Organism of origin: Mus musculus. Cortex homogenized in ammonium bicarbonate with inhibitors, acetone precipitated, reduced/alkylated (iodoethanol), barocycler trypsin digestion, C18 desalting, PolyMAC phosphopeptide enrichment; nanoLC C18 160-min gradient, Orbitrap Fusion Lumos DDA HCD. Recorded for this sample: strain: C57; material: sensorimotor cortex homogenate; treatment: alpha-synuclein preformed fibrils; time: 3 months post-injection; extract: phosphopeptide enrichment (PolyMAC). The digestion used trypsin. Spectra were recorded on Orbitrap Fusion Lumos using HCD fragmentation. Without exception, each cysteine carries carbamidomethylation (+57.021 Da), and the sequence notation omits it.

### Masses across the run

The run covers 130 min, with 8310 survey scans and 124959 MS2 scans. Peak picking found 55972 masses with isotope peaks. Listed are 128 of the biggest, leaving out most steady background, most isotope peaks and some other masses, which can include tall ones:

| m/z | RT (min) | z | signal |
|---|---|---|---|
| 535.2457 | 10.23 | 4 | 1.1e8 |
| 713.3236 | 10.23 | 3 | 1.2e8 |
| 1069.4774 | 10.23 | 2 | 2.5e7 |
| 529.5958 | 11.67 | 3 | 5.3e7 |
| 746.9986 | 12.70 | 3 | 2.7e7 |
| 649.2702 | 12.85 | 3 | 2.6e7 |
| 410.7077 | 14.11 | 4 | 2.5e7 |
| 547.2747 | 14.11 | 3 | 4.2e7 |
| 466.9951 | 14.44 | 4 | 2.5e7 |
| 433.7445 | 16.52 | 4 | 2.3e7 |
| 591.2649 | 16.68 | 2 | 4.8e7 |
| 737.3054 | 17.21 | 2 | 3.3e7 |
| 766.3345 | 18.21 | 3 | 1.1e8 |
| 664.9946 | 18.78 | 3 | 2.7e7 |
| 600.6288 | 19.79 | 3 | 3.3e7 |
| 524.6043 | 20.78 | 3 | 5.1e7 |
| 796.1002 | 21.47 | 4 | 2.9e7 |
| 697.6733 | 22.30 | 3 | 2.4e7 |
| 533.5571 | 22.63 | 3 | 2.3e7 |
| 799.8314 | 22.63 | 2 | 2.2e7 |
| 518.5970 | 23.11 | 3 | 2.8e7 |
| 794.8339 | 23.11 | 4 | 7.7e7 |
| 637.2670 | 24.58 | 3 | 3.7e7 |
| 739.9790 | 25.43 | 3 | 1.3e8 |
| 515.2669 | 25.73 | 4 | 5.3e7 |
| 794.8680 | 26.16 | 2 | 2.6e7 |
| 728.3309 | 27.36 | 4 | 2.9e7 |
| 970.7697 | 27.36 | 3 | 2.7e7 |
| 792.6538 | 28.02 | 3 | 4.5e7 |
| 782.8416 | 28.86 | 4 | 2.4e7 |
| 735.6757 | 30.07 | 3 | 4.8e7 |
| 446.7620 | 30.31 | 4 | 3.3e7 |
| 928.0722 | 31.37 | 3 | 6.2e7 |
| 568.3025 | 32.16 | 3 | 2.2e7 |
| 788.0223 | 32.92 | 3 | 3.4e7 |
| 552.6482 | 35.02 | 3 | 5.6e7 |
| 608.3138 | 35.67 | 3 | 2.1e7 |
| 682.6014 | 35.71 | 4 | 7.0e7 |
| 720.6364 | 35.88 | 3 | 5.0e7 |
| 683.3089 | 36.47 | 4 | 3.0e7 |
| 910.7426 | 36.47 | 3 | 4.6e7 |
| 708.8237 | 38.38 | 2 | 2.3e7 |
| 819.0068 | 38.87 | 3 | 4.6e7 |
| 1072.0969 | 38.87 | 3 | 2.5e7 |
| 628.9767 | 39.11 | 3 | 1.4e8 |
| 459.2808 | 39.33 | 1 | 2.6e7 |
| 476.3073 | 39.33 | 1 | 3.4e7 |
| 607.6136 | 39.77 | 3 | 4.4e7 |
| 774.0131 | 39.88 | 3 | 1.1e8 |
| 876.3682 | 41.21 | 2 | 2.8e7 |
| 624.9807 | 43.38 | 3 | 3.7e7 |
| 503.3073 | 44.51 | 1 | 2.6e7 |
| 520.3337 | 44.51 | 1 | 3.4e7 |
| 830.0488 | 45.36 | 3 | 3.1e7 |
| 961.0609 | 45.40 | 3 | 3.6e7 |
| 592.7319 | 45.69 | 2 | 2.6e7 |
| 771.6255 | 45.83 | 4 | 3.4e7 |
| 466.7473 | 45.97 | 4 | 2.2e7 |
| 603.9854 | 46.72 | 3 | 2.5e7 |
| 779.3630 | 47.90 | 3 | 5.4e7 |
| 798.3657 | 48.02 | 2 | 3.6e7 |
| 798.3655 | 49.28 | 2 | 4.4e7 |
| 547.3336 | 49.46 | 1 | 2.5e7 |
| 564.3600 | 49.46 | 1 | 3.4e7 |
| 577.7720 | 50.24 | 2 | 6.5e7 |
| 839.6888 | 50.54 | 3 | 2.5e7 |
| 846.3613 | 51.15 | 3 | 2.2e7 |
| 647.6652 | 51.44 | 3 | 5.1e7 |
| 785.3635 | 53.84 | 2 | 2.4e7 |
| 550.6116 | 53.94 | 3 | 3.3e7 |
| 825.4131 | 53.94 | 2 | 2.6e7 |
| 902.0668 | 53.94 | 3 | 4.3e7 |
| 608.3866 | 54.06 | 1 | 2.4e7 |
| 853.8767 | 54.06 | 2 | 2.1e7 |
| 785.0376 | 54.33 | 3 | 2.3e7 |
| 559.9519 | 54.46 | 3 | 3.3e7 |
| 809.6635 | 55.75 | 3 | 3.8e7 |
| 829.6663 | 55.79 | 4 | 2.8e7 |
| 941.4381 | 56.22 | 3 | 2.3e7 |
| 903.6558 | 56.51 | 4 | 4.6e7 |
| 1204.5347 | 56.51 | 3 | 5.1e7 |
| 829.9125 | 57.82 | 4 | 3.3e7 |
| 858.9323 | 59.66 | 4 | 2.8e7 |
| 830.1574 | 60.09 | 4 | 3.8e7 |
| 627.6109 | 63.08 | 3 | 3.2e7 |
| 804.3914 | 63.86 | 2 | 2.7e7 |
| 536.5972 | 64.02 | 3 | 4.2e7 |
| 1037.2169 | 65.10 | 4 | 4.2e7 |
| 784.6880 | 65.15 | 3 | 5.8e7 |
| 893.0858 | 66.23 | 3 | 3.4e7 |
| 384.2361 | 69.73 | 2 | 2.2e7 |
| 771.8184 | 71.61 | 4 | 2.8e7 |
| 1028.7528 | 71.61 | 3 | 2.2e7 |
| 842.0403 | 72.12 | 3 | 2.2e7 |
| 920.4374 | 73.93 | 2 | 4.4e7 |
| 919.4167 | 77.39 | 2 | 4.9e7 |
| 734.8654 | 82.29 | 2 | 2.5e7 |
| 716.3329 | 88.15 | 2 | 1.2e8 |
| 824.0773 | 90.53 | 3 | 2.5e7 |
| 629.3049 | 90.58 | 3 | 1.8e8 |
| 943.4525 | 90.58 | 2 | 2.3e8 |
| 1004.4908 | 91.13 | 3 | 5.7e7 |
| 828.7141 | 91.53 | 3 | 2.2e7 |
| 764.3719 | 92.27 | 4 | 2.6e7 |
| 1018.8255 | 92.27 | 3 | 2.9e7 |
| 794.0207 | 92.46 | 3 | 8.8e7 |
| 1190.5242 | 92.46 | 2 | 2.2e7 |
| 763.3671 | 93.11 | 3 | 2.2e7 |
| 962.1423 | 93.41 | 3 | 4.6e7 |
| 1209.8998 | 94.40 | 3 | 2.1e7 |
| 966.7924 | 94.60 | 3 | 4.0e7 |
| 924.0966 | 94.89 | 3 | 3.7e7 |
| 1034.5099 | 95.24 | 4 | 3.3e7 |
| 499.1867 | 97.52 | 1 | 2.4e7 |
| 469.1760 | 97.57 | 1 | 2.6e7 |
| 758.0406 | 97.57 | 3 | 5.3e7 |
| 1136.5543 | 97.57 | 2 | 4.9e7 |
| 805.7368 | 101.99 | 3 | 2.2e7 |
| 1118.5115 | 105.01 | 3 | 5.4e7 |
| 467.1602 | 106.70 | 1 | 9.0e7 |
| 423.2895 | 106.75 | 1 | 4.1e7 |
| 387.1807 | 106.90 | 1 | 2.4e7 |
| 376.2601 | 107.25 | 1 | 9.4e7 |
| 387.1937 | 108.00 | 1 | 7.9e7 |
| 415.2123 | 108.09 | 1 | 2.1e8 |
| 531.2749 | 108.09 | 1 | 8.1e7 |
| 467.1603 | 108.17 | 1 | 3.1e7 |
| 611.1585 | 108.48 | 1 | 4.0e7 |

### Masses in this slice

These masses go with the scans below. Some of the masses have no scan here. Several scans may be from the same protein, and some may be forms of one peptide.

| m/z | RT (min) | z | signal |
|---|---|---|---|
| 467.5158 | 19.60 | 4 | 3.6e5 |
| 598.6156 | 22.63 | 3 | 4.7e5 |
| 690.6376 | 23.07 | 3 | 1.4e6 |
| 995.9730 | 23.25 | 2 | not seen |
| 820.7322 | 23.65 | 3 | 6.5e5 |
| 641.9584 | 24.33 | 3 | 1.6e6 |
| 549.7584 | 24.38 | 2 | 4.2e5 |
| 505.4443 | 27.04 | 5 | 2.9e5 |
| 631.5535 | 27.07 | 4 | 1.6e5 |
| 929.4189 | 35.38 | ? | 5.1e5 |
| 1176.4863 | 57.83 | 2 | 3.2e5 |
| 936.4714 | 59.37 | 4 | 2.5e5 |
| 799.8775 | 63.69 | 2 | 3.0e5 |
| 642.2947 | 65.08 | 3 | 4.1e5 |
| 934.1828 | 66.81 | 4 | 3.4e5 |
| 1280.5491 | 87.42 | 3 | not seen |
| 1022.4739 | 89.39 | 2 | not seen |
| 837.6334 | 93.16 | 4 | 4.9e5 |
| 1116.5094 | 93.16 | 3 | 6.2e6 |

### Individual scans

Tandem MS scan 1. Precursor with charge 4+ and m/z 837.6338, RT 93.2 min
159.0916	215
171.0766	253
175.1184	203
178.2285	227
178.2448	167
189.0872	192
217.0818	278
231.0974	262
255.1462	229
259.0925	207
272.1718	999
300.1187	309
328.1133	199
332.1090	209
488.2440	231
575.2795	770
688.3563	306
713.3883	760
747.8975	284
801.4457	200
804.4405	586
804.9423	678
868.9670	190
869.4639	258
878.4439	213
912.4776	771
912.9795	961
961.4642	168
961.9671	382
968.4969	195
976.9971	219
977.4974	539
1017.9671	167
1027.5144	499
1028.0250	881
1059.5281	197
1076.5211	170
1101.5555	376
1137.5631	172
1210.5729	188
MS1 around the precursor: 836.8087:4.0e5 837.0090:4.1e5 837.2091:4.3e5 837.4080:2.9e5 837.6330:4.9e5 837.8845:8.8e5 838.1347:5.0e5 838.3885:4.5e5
Best hit: STEESLSEDAFTESELS(+79.97)PIREELLSSEPR 0.99
Annotation: 171.0766 is b2-H2O; 175.1184 is y1; 189.0872 is b2; 217.0818 is internal ES; 231.0974 is internal TE; 255.1462 is y2-NH3; 259.0925 is internal EE; 272.1718 is y2; 300.1187 is b3-H2O; 332.1090 is internal SED; 488.2440 is y4; 575.2795 is y5; 688.3563 is y6; 713.3883 is y12 2+; 747.8975 is y13-H3PO4 2+; 801.4457 is y7; 804.4405 is y14-H3PO4 2+; 804.9423 is y14-H3PO4 2+ isotope; 868.9670 is y15-H3PO4 2+; 869.4639 is y15-H3PO4 2+ isotope; 912.4776 is y8-H2O; 961.4642 is y16 2+; 961.9671 is y16 2+ isotope; 976.9971 is y17-H3PO4 2+; 1027.5144 is y18-H3PO4 2+; 1028.0250 is y18-H3PO4 2+ isotope; 1059.5281 is y9; 1076.5211 is y18 2+

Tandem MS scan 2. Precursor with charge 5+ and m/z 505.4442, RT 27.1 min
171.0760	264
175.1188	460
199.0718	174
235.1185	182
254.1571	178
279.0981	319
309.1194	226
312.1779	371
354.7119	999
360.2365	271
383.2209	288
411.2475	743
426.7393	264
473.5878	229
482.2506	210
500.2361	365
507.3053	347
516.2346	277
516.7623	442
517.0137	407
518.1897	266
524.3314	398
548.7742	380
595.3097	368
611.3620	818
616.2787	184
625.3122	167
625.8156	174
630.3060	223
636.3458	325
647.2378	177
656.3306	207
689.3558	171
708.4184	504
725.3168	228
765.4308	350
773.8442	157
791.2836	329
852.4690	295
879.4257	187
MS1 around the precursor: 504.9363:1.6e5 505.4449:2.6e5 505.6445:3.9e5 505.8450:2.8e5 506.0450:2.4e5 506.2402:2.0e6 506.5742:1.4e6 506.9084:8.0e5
Best hit: ESQDPHSIHDKELQDQEFGKR 0.90
Annotation: 175.1188 is y1; 199.0718 is b2-H2O; 254.1571 is y4 2+; 360.2365 is y3; 507.3053 is y4; 516.2346 is b9 2+; 625.3122 is y10 2+; 625.8156 is y10 2+ isotope; 636.3458 is y5; 656.3306 is y16 3+; 689.3558 is y11 2+; 879.4257 is y7
Probably co-isolated: QEYDESGPSIVHR (3+), giving 312.1779 is y2; 411.2475 is y3; 524.3314 is y4; 611.3620 is y5; 708.4184 is y6; 852.4690 is y8

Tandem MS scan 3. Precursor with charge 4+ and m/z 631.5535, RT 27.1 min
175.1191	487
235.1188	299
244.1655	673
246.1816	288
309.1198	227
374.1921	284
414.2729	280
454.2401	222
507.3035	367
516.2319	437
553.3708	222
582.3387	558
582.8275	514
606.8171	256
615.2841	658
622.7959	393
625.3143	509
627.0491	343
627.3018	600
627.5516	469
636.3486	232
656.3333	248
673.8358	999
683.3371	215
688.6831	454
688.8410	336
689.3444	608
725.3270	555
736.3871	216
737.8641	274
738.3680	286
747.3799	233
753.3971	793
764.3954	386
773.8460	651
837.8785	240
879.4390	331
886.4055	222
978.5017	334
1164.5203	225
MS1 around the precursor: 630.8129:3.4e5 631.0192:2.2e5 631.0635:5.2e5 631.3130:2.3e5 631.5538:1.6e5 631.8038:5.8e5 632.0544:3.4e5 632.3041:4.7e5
The same neutral mass as scan 2, at another charge and at about the same time. The peaks in common include scan 2's b9 2+, y1, y4, y5, y7, y10 2+ and y16 3+.
Best hit: ESQDPHSIHDKELQDQEFGKR 0.99
Annotation: 175.1191 is y1; 374.1921 is y9 3+; 507.3035 is y4; 516.2319 is b9 2+; 625.3143 is y10 2+; 627.0491 is precursor-H2O 4+; 627.3018 is precursor-NH3 4+; 627.5516 is precursor-NH3 4+ isotope; 636.3486 is y5; 656.3333 is y16 3+; 688.6831 is y17 3+; 737.8641 is y12-H2O 2+; 738.3680 is y12-NH3 2+; 747.3799 is y6-NH3; 764.3954 is y6; 879.4390 is y7

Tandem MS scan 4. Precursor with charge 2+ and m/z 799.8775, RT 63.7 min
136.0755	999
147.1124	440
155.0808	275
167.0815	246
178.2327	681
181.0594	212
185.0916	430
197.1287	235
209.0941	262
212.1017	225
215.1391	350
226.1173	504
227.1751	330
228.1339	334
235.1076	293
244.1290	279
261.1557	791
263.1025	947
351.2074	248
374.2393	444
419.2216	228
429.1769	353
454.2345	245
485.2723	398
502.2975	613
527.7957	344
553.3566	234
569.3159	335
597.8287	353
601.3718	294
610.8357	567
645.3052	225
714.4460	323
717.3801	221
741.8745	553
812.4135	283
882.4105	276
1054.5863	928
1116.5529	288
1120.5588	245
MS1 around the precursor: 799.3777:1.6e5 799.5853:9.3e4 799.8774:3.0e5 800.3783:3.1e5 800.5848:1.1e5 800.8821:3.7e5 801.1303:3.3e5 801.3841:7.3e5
Best hit: FDTT(+79.97)PNELVQLNK 0.98
Annotation: 147.1124 is y1; 212.1017 is internal PN; 228.1339 is internal VQ; 235.1076 is a2; 244.1290 is y2-NH3; 261.1557 is y2; 263.1025 is b2; 374.2393 is y3; 485.2723 is y4-NH3; 502.2975 is y4; 527.7957 is y9 2+; 569.3159 is y10-H3PO4 2+; 601.3718 is y5; 714.4460 is y6; 1054.5863 is y9

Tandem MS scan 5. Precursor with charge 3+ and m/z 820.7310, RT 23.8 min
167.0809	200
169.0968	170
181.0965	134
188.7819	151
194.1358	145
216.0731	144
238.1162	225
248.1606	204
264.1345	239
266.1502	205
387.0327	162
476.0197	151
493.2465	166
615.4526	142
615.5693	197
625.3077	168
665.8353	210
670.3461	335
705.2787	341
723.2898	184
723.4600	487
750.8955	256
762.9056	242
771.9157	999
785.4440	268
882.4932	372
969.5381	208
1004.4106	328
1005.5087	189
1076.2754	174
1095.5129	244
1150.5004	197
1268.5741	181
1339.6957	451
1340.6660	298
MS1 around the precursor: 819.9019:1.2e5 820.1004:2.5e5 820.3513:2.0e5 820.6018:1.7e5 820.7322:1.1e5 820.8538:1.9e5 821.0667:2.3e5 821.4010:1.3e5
Best hit: RSSQPS(+79.97)PTTVPASDSPPAKQDVK 0.35 or RSS(+79.97)QPSPTTVPASDSPPAKQDVK 0.15 or RS(+79.97)SQPSPTTVPASDSPPAKQDVK 0.10 or something unlisted 0.40
Annotation for the first candidate: 266.1502 is internal PPA; 625.3077 is b6-H3PO4; 670.3461 is y13 2+; 705.2787 is b6-H2O; 723.2898 is b6; 785.4440 is y7; 882.4932 is y8; 969.5381 is y9; 1004.4106 is b9-H2O; 1339.6957 is y13

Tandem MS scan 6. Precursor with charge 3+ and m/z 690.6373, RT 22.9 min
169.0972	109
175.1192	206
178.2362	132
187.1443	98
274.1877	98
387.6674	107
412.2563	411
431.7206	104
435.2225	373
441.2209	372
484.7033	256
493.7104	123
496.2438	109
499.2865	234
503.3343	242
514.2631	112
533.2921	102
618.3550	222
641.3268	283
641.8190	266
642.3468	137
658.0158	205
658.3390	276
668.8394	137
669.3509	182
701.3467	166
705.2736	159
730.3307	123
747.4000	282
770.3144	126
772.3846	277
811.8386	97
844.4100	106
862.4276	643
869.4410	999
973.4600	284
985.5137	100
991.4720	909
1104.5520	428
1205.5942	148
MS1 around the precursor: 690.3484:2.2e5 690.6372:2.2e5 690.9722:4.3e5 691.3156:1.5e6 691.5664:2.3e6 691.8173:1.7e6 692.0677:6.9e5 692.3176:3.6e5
Best hit: RSS(+79.97)QPS(+79.97)PTTVPASDSPPAK 0.50 or RS(+79.97)SQPS(+79.97)PTTVPASDSPPAK 0.30 or something unlisted 0.20
Annotation for the first candidate: 412.2563 is y4; 435.2225 is y9 2+; 441.2209 is b4-H3PO4; 499.2865 is y5; 668.8394 is y14-H3PO4 2+; 701.3467 is y7; 705.2736 is b6-H3PO4; 772.3846 is y8; 869.4410 is y9

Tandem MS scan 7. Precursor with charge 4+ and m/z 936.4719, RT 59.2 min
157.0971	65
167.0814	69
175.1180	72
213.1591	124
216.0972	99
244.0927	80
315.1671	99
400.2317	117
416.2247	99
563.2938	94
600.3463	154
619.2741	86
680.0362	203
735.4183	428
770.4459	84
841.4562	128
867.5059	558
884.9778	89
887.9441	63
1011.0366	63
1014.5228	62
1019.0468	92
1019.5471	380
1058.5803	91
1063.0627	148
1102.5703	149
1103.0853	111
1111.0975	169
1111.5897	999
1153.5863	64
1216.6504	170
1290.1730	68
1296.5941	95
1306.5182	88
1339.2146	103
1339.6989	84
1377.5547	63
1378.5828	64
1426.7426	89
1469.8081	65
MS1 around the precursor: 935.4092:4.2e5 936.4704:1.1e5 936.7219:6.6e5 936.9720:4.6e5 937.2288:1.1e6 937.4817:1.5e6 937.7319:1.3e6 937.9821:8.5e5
Best hit: GEGVSQVGPGTPPAPES(+79.97)PRKPISGVQGNDPGISLPQR 0.40 or GEGVS(+79.97)QVGPGTPPAPESPRKPISGVQGNDPGISLPQR 0.30 or GEGVSQVGPGT(+79.97)PPAPESPRKPISGVQGNDPGISLPQR 0.15
Annotation for the first candidate: 175.1180 is y1; 216.0972 is a3; 244.0927 is b3; 315.1671 is internal VSQ; 400.2317 is y3; 600.3463 is y5; 770.4459 is y7; 867.5059 is y8; 1058.5803 is y20 2+; 1153.5863 is y11; 1290.1730 is y25-H3PO4 2+

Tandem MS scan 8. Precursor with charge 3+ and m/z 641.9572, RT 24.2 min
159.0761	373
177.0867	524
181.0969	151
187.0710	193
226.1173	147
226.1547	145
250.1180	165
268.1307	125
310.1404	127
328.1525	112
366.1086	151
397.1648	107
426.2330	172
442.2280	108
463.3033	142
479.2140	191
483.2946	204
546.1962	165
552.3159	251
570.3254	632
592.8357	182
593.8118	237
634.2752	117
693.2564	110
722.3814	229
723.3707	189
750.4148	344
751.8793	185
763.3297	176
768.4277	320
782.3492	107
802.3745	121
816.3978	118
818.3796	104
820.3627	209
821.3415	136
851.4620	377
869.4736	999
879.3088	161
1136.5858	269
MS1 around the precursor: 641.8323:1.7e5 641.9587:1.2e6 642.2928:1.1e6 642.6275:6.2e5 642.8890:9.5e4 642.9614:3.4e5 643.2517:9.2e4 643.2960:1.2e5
Best hit: KPASVSPTTPTS(+79.97)PTEGEAS 0.70 or KPASVSPTTPT(+79.97)SPTEGEAS 0.15 or something unlisted 0.15
Annotation for the first candidate: 159.0761 is y2-H2O; 177.0867 is y2; 187.0710 is internal EG; 226.1547 is b2; 310.1404 is internal PTE-H2O; 328.1525 is internal PTE; 366.1086 is internal PTS(+79.97); 426.2330 is b9-H2O 2+; 442.2280 is internal PASVS; 483.2946 is b5; 552.3159 is b6-H2O; 570.3254 is b6; 750.4148 is b8-H2O; 768.4277 is b8; 851.4620 is b9-H2O; 869.4736 is b9; 1136.5858 is b12-H3PO4

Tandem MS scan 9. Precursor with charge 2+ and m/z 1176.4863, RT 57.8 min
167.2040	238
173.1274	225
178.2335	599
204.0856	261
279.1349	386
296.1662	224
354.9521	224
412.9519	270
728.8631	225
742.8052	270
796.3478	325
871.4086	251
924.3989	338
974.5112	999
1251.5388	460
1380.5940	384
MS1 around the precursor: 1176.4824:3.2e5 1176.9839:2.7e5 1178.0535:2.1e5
Best hit: SLSSGFS(+79.97)PEEAQQQDEEFEK 0.50 or something unlisted 0.50
Annotation: 173.1274 is a2; 796.3478 is y6; 924.3989 is y7; 1251.5388 is y10; 1380.5940 is y11

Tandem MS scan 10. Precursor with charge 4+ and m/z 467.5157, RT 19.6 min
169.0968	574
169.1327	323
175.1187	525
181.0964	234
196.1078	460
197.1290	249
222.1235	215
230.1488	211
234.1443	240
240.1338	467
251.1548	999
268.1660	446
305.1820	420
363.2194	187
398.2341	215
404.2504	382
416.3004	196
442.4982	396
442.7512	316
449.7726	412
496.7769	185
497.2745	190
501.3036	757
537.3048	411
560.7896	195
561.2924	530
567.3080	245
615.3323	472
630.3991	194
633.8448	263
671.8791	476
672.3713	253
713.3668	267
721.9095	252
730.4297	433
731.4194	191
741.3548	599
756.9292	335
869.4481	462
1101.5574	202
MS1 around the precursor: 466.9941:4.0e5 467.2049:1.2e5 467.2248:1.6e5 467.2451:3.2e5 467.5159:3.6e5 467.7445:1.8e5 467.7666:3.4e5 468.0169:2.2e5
Best hit: EKPAVLKDQQGQELKR 0.99
Annotation: 169.0968 is b3-H2O 2+; 175.1187 is y1; 230.1488 is a2; 240.1338 is b2-H2O; 268.1660 is internal PAV; 416.3004 is y3; 496.7769 is b9-NH3 2+; 497.2745 is b9-NH3 2+ isotope; 537.3048 is y14 3+; 615.3323 is y10 2+; 671.8791 is y11 2+; 730.4297 is y6; 756.9292 is y13 2+; 1101.5574 is y9

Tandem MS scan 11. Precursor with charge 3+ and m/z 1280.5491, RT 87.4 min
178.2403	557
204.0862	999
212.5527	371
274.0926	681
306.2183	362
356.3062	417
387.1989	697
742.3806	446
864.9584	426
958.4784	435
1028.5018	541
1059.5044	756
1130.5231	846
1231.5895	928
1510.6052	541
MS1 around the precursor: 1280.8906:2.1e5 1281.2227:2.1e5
Best hit: unknown

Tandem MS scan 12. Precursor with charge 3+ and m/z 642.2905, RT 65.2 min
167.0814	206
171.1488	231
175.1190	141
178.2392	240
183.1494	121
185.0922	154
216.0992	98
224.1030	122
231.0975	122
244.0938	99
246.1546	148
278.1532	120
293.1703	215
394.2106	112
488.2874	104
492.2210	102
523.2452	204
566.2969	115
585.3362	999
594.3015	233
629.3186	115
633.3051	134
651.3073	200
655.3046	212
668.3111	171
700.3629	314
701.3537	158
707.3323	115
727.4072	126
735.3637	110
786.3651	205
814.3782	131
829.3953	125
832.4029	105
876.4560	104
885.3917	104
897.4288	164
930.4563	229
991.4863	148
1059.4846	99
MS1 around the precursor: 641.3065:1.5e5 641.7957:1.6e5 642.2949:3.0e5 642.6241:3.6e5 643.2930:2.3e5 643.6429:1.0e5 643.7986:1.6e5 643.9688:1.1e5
Best hit: SSGSLS(+79.97)PGLETEDPLEAR 0.50 or S(+79.97)SGSLSPGLETEDPLEAR 0.20 or SSGS(+79.97)LSPGLETEDPLEAR 0.15 or SS(+79.97)GSLSPGLETEDPLEAR 0.10
Annotation for the first candidate: 175.1190 is y1; 246.1546 is y2; 293.1703 is y5 2+; 488.2874 is y4; 585.3362 is y5; 655.3046 is b8-H3PO4; 700.3629 is y6; 829.3953 is y7; 897.4288 is b10-H3PO4; 930.4563 is y8; 1059.4846 is y9

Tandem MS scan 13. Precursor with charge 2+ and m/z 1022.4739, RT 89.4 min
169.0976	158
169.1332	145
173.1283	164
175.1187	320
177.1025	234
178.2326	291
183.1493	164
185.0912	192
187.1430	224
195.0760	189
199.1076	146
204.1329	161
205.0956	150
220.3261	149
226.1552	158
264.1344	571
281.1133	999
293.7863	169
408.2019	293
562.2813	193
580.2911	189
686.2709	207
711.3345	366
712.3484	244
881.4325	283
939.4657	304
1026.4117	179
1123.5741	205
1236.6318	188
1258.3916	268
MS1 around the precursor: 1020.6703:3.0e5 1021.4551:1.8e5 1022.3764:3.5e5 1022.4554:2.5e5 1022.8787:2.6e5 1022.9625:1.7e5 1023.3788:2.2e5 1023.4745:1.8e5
Best hit: SPPSGS(+79.97)QSLLEGIMTASSSK 0.35 or SPPS(+79.97)GSQSLLEGIMTASSSK 0.25 or SPPSGSQS(+79.97)LLEGIMTASSSK 0.20 or S(+79.97)PPSGSQSLLEGIMTASSSK 0.10
Annotation for the first candidate: 185.0912 is b2; 264.1344 is b3-H2O; 408.2019 is y4; 562.2813 is y11 2+; 580.2911 is y6; 711.3345 is y7; 881.4325 is y9; 1123.5741 is y11; 1236.6318 is y12

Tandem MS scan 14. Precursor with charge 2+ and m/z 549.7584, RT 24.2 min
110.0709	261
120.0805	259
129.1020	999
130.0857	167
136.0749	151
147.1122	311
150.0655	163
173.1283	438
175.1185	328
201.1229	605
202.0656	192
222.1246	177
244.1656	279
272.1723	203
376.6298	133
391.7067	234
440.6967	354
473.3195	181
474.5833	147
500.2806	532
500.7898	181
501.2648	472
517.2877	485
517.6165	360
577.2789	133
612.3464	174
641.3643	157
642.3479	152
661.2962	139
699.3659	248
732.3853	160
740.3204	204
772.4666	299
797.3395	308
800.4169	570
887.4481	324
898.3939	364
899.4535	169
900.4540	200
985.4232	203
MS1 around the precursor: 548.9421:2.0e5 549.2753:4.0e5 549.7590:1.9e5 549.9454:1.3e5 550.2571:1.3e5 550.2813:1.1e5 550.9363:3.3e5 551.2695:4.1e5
Best hit: LSTGSELS(+79.97)PK 0.85 or LSTGS(+79.97)ELSPK 0.15
Annotation for the first candidate: 129.1020 is y1-H2O; 130.0857 is y1-NH3; 147.1122 is y1; 173.1283 is a2; 201.1229 is b2; 244.1656 is y2; 440.6967 is y8-H2O 2+; 642.3479 is y6-H3PO4; 699.3659 is y7-H3PO4; 740.3204 is y6; 797.3395 is y7; 800.4169 is y8-H3PO4; 887.4481 is y9-H3PO4; 898.3939 is y8; 985.4232 is y9

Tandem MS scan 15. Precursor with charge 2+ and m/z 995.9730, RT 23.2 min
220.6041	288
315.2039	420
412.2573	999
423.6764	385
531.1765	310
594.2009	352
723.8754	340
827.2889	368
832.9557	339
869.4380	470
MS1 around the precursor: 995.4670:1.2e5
Best hit: RSSQPS(+79.97)PTTVPASDSPPAK as its M+1 isotope 0.25 or RSS(+79.97)QPSPTTVPASDSPPAK as its M+1 isotope 0.10 or RS(+79.97)SQPSPTTVPASDSPPAK as its M+1 isotope 0.10 or RSSQPSPTT(+79.97)VPASDSPPAK as its M+1 isotope 0.05 or something unlisted 0.50
Annotation for the first candidate: 315.2039 is y3; 412.2573 is y4; 869.4380 is y9

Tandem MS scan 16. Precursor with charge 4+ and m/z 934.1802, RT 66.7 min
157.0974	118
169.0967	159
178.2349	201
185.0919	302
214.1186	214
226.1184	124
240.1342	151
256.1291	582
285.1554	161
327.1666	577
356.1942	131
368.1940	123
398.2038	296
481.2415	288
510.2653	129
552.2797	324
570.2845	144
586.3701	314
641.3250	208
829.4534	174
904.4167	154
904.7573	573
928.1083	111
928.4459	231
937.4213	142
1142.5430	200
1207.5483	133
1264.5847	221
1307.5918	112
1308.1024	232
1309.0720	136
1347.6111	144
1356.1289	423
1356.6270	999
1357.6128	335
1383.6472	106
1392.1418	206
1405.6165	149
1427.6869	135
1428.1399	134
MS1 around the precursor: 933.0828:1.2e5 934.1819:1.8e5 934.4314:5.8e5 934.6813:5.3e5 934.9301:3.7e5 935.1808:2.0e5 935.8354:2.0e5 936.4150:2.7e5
Best hit: (+42.01)-AAAAATAAAAAAPSGGGGGGEEERLEEKS(+79.97)EDQDLQGLR 0.80 or (+42.01)-AAAAATAAAAAAPS(+79.97)GGGGGGEEERLEEKSEDQDLQGLR 0.10
Annotation for the first candidate: 157.0974 is a2; 169.0967 is internal AP; 185.0919 is b2; 214.1186 is internal AAA; 240.1342 is internal AAP; 256.1291 is b3; 285.1554 is internal AAAA; 327.1666 is b4; 398.2038 is b5; 481.2415 is b6-H2O; 552.2797 is b7-H2O; 570.2845 is b7; 586.3701 is y5; 641.3250 is b8; 829.4534 is y7; 1142.5430 is y10-H3PO4; 1207.5483 is y37 3+; 1307.5918 is y25-H3PO4 2+; 1308.1024 is y25-H3PO4 2+ isotope; 1356.1289 is y26-H3PO4 2+; 1356.6270 is y26-H3PO4 2+ isotope

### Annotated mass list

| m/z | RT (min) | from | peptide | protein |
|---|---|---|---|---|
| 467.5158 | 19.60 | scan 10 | EKPAVLKDQQGQELKR | Oxr1 |
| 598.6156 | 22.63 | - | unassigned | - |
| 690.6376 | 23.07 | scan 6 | RSS(+79.97)QPS(+79.97)PTTVPASDSPPAK (site uncertain) | Map7d1 |
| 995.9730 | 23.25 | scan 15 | RSSQPS(+79.97)PTTVPASDSPPAK as its M+1 isotope (only a guess) | Map7d1, if the peptide is right |
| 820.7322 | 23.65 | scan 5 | RSSQPS(+79.97)PTTVPASDSPPAKQDVK (only a guess) | Map7d1, if the peptide is right |
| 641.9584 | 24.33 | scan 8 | KPASVSPTTPTS(+79.97)PTEGEAS (site uncertain) | Dync1li1 |
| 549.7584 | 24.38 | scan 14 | LSTGSELS(+79.97)PK (site uncertain) | Map7d1 |
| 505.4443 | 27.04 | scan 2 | ESQDPHSIHDKELQDQEFGKR | Tnks1bp1 |
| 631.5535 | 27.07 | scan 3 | ESQDPHSIHDKELQDQEFGKR | Tnks1bp1 |
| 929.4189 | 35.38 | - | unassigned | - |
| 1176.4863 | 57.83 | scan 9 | SLSSGFS(+79.97)PEEAQQQDEEFEK (only a guess) | Tnks1bp1, if the peptide is right |
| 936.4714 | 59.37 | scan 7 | GEGVSQVGPGTPPAPES(+79.97)PRKPISGVQGNDPGISLPQR (site uncertain) | Tnks1bp1 |
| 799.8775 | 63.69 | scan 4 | FDTT(+79.97)PNELVQLNK | Oxr1 |
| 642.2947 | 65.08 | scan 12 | SSGSLS(+79.97)PGLETEDPLEAR (site uncertain) | Tnks1bp1 |
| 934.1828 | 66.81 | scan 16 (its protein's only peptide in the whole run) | (+42.01)-AAAAATAAAAAAPSGGGGGGEEERLEEKS(+79.97)EDQDLQGLR (site uncertain) | Mecp2 (or a close relative) (rests on one peptide) |
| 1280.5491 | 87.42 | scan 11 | unassigned | - |
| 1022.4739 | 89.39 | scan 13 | SPPSGS(+79.97)QSLLEGIMTASSSK (site uncertain) | Tnks1bp1 |
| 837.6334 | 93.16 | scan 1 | STEESLSEDAFTESELS(+79.97)PIREELLSSEPR | Oxr1 |
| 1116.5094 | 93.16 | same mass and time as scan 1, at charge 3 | STEESLSEDAFTESELS(+79.97)PIREELLSSEPR | Oxr1 |

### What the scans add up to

- Scans 1, 4 and 10: 3 peptides of Oxidation resistance protein 1 (Oxr1, Q4KMM3). These scans cover residues 115-127, 330-358 and 471-486 of its 866 residues.
- Scans 2, 3, 7, 12 and 13: 4 peptides of 182 kDa tankyrase-1-binding protein (Tnks1bp1, P58871). These scans cover residues 523-559, 844-864, 1370-1387 and 1437-1456 of its 1720 residues. Scan 9 may belong here too.
- Scans 6 and 14: 2 peptides of MAP7 domain-containing protein 1 (Map7d1, A2AJI0). These scans cover residues 113-131 and 453-462 of its 846 residues. Scans 5 and 15 may belong here too.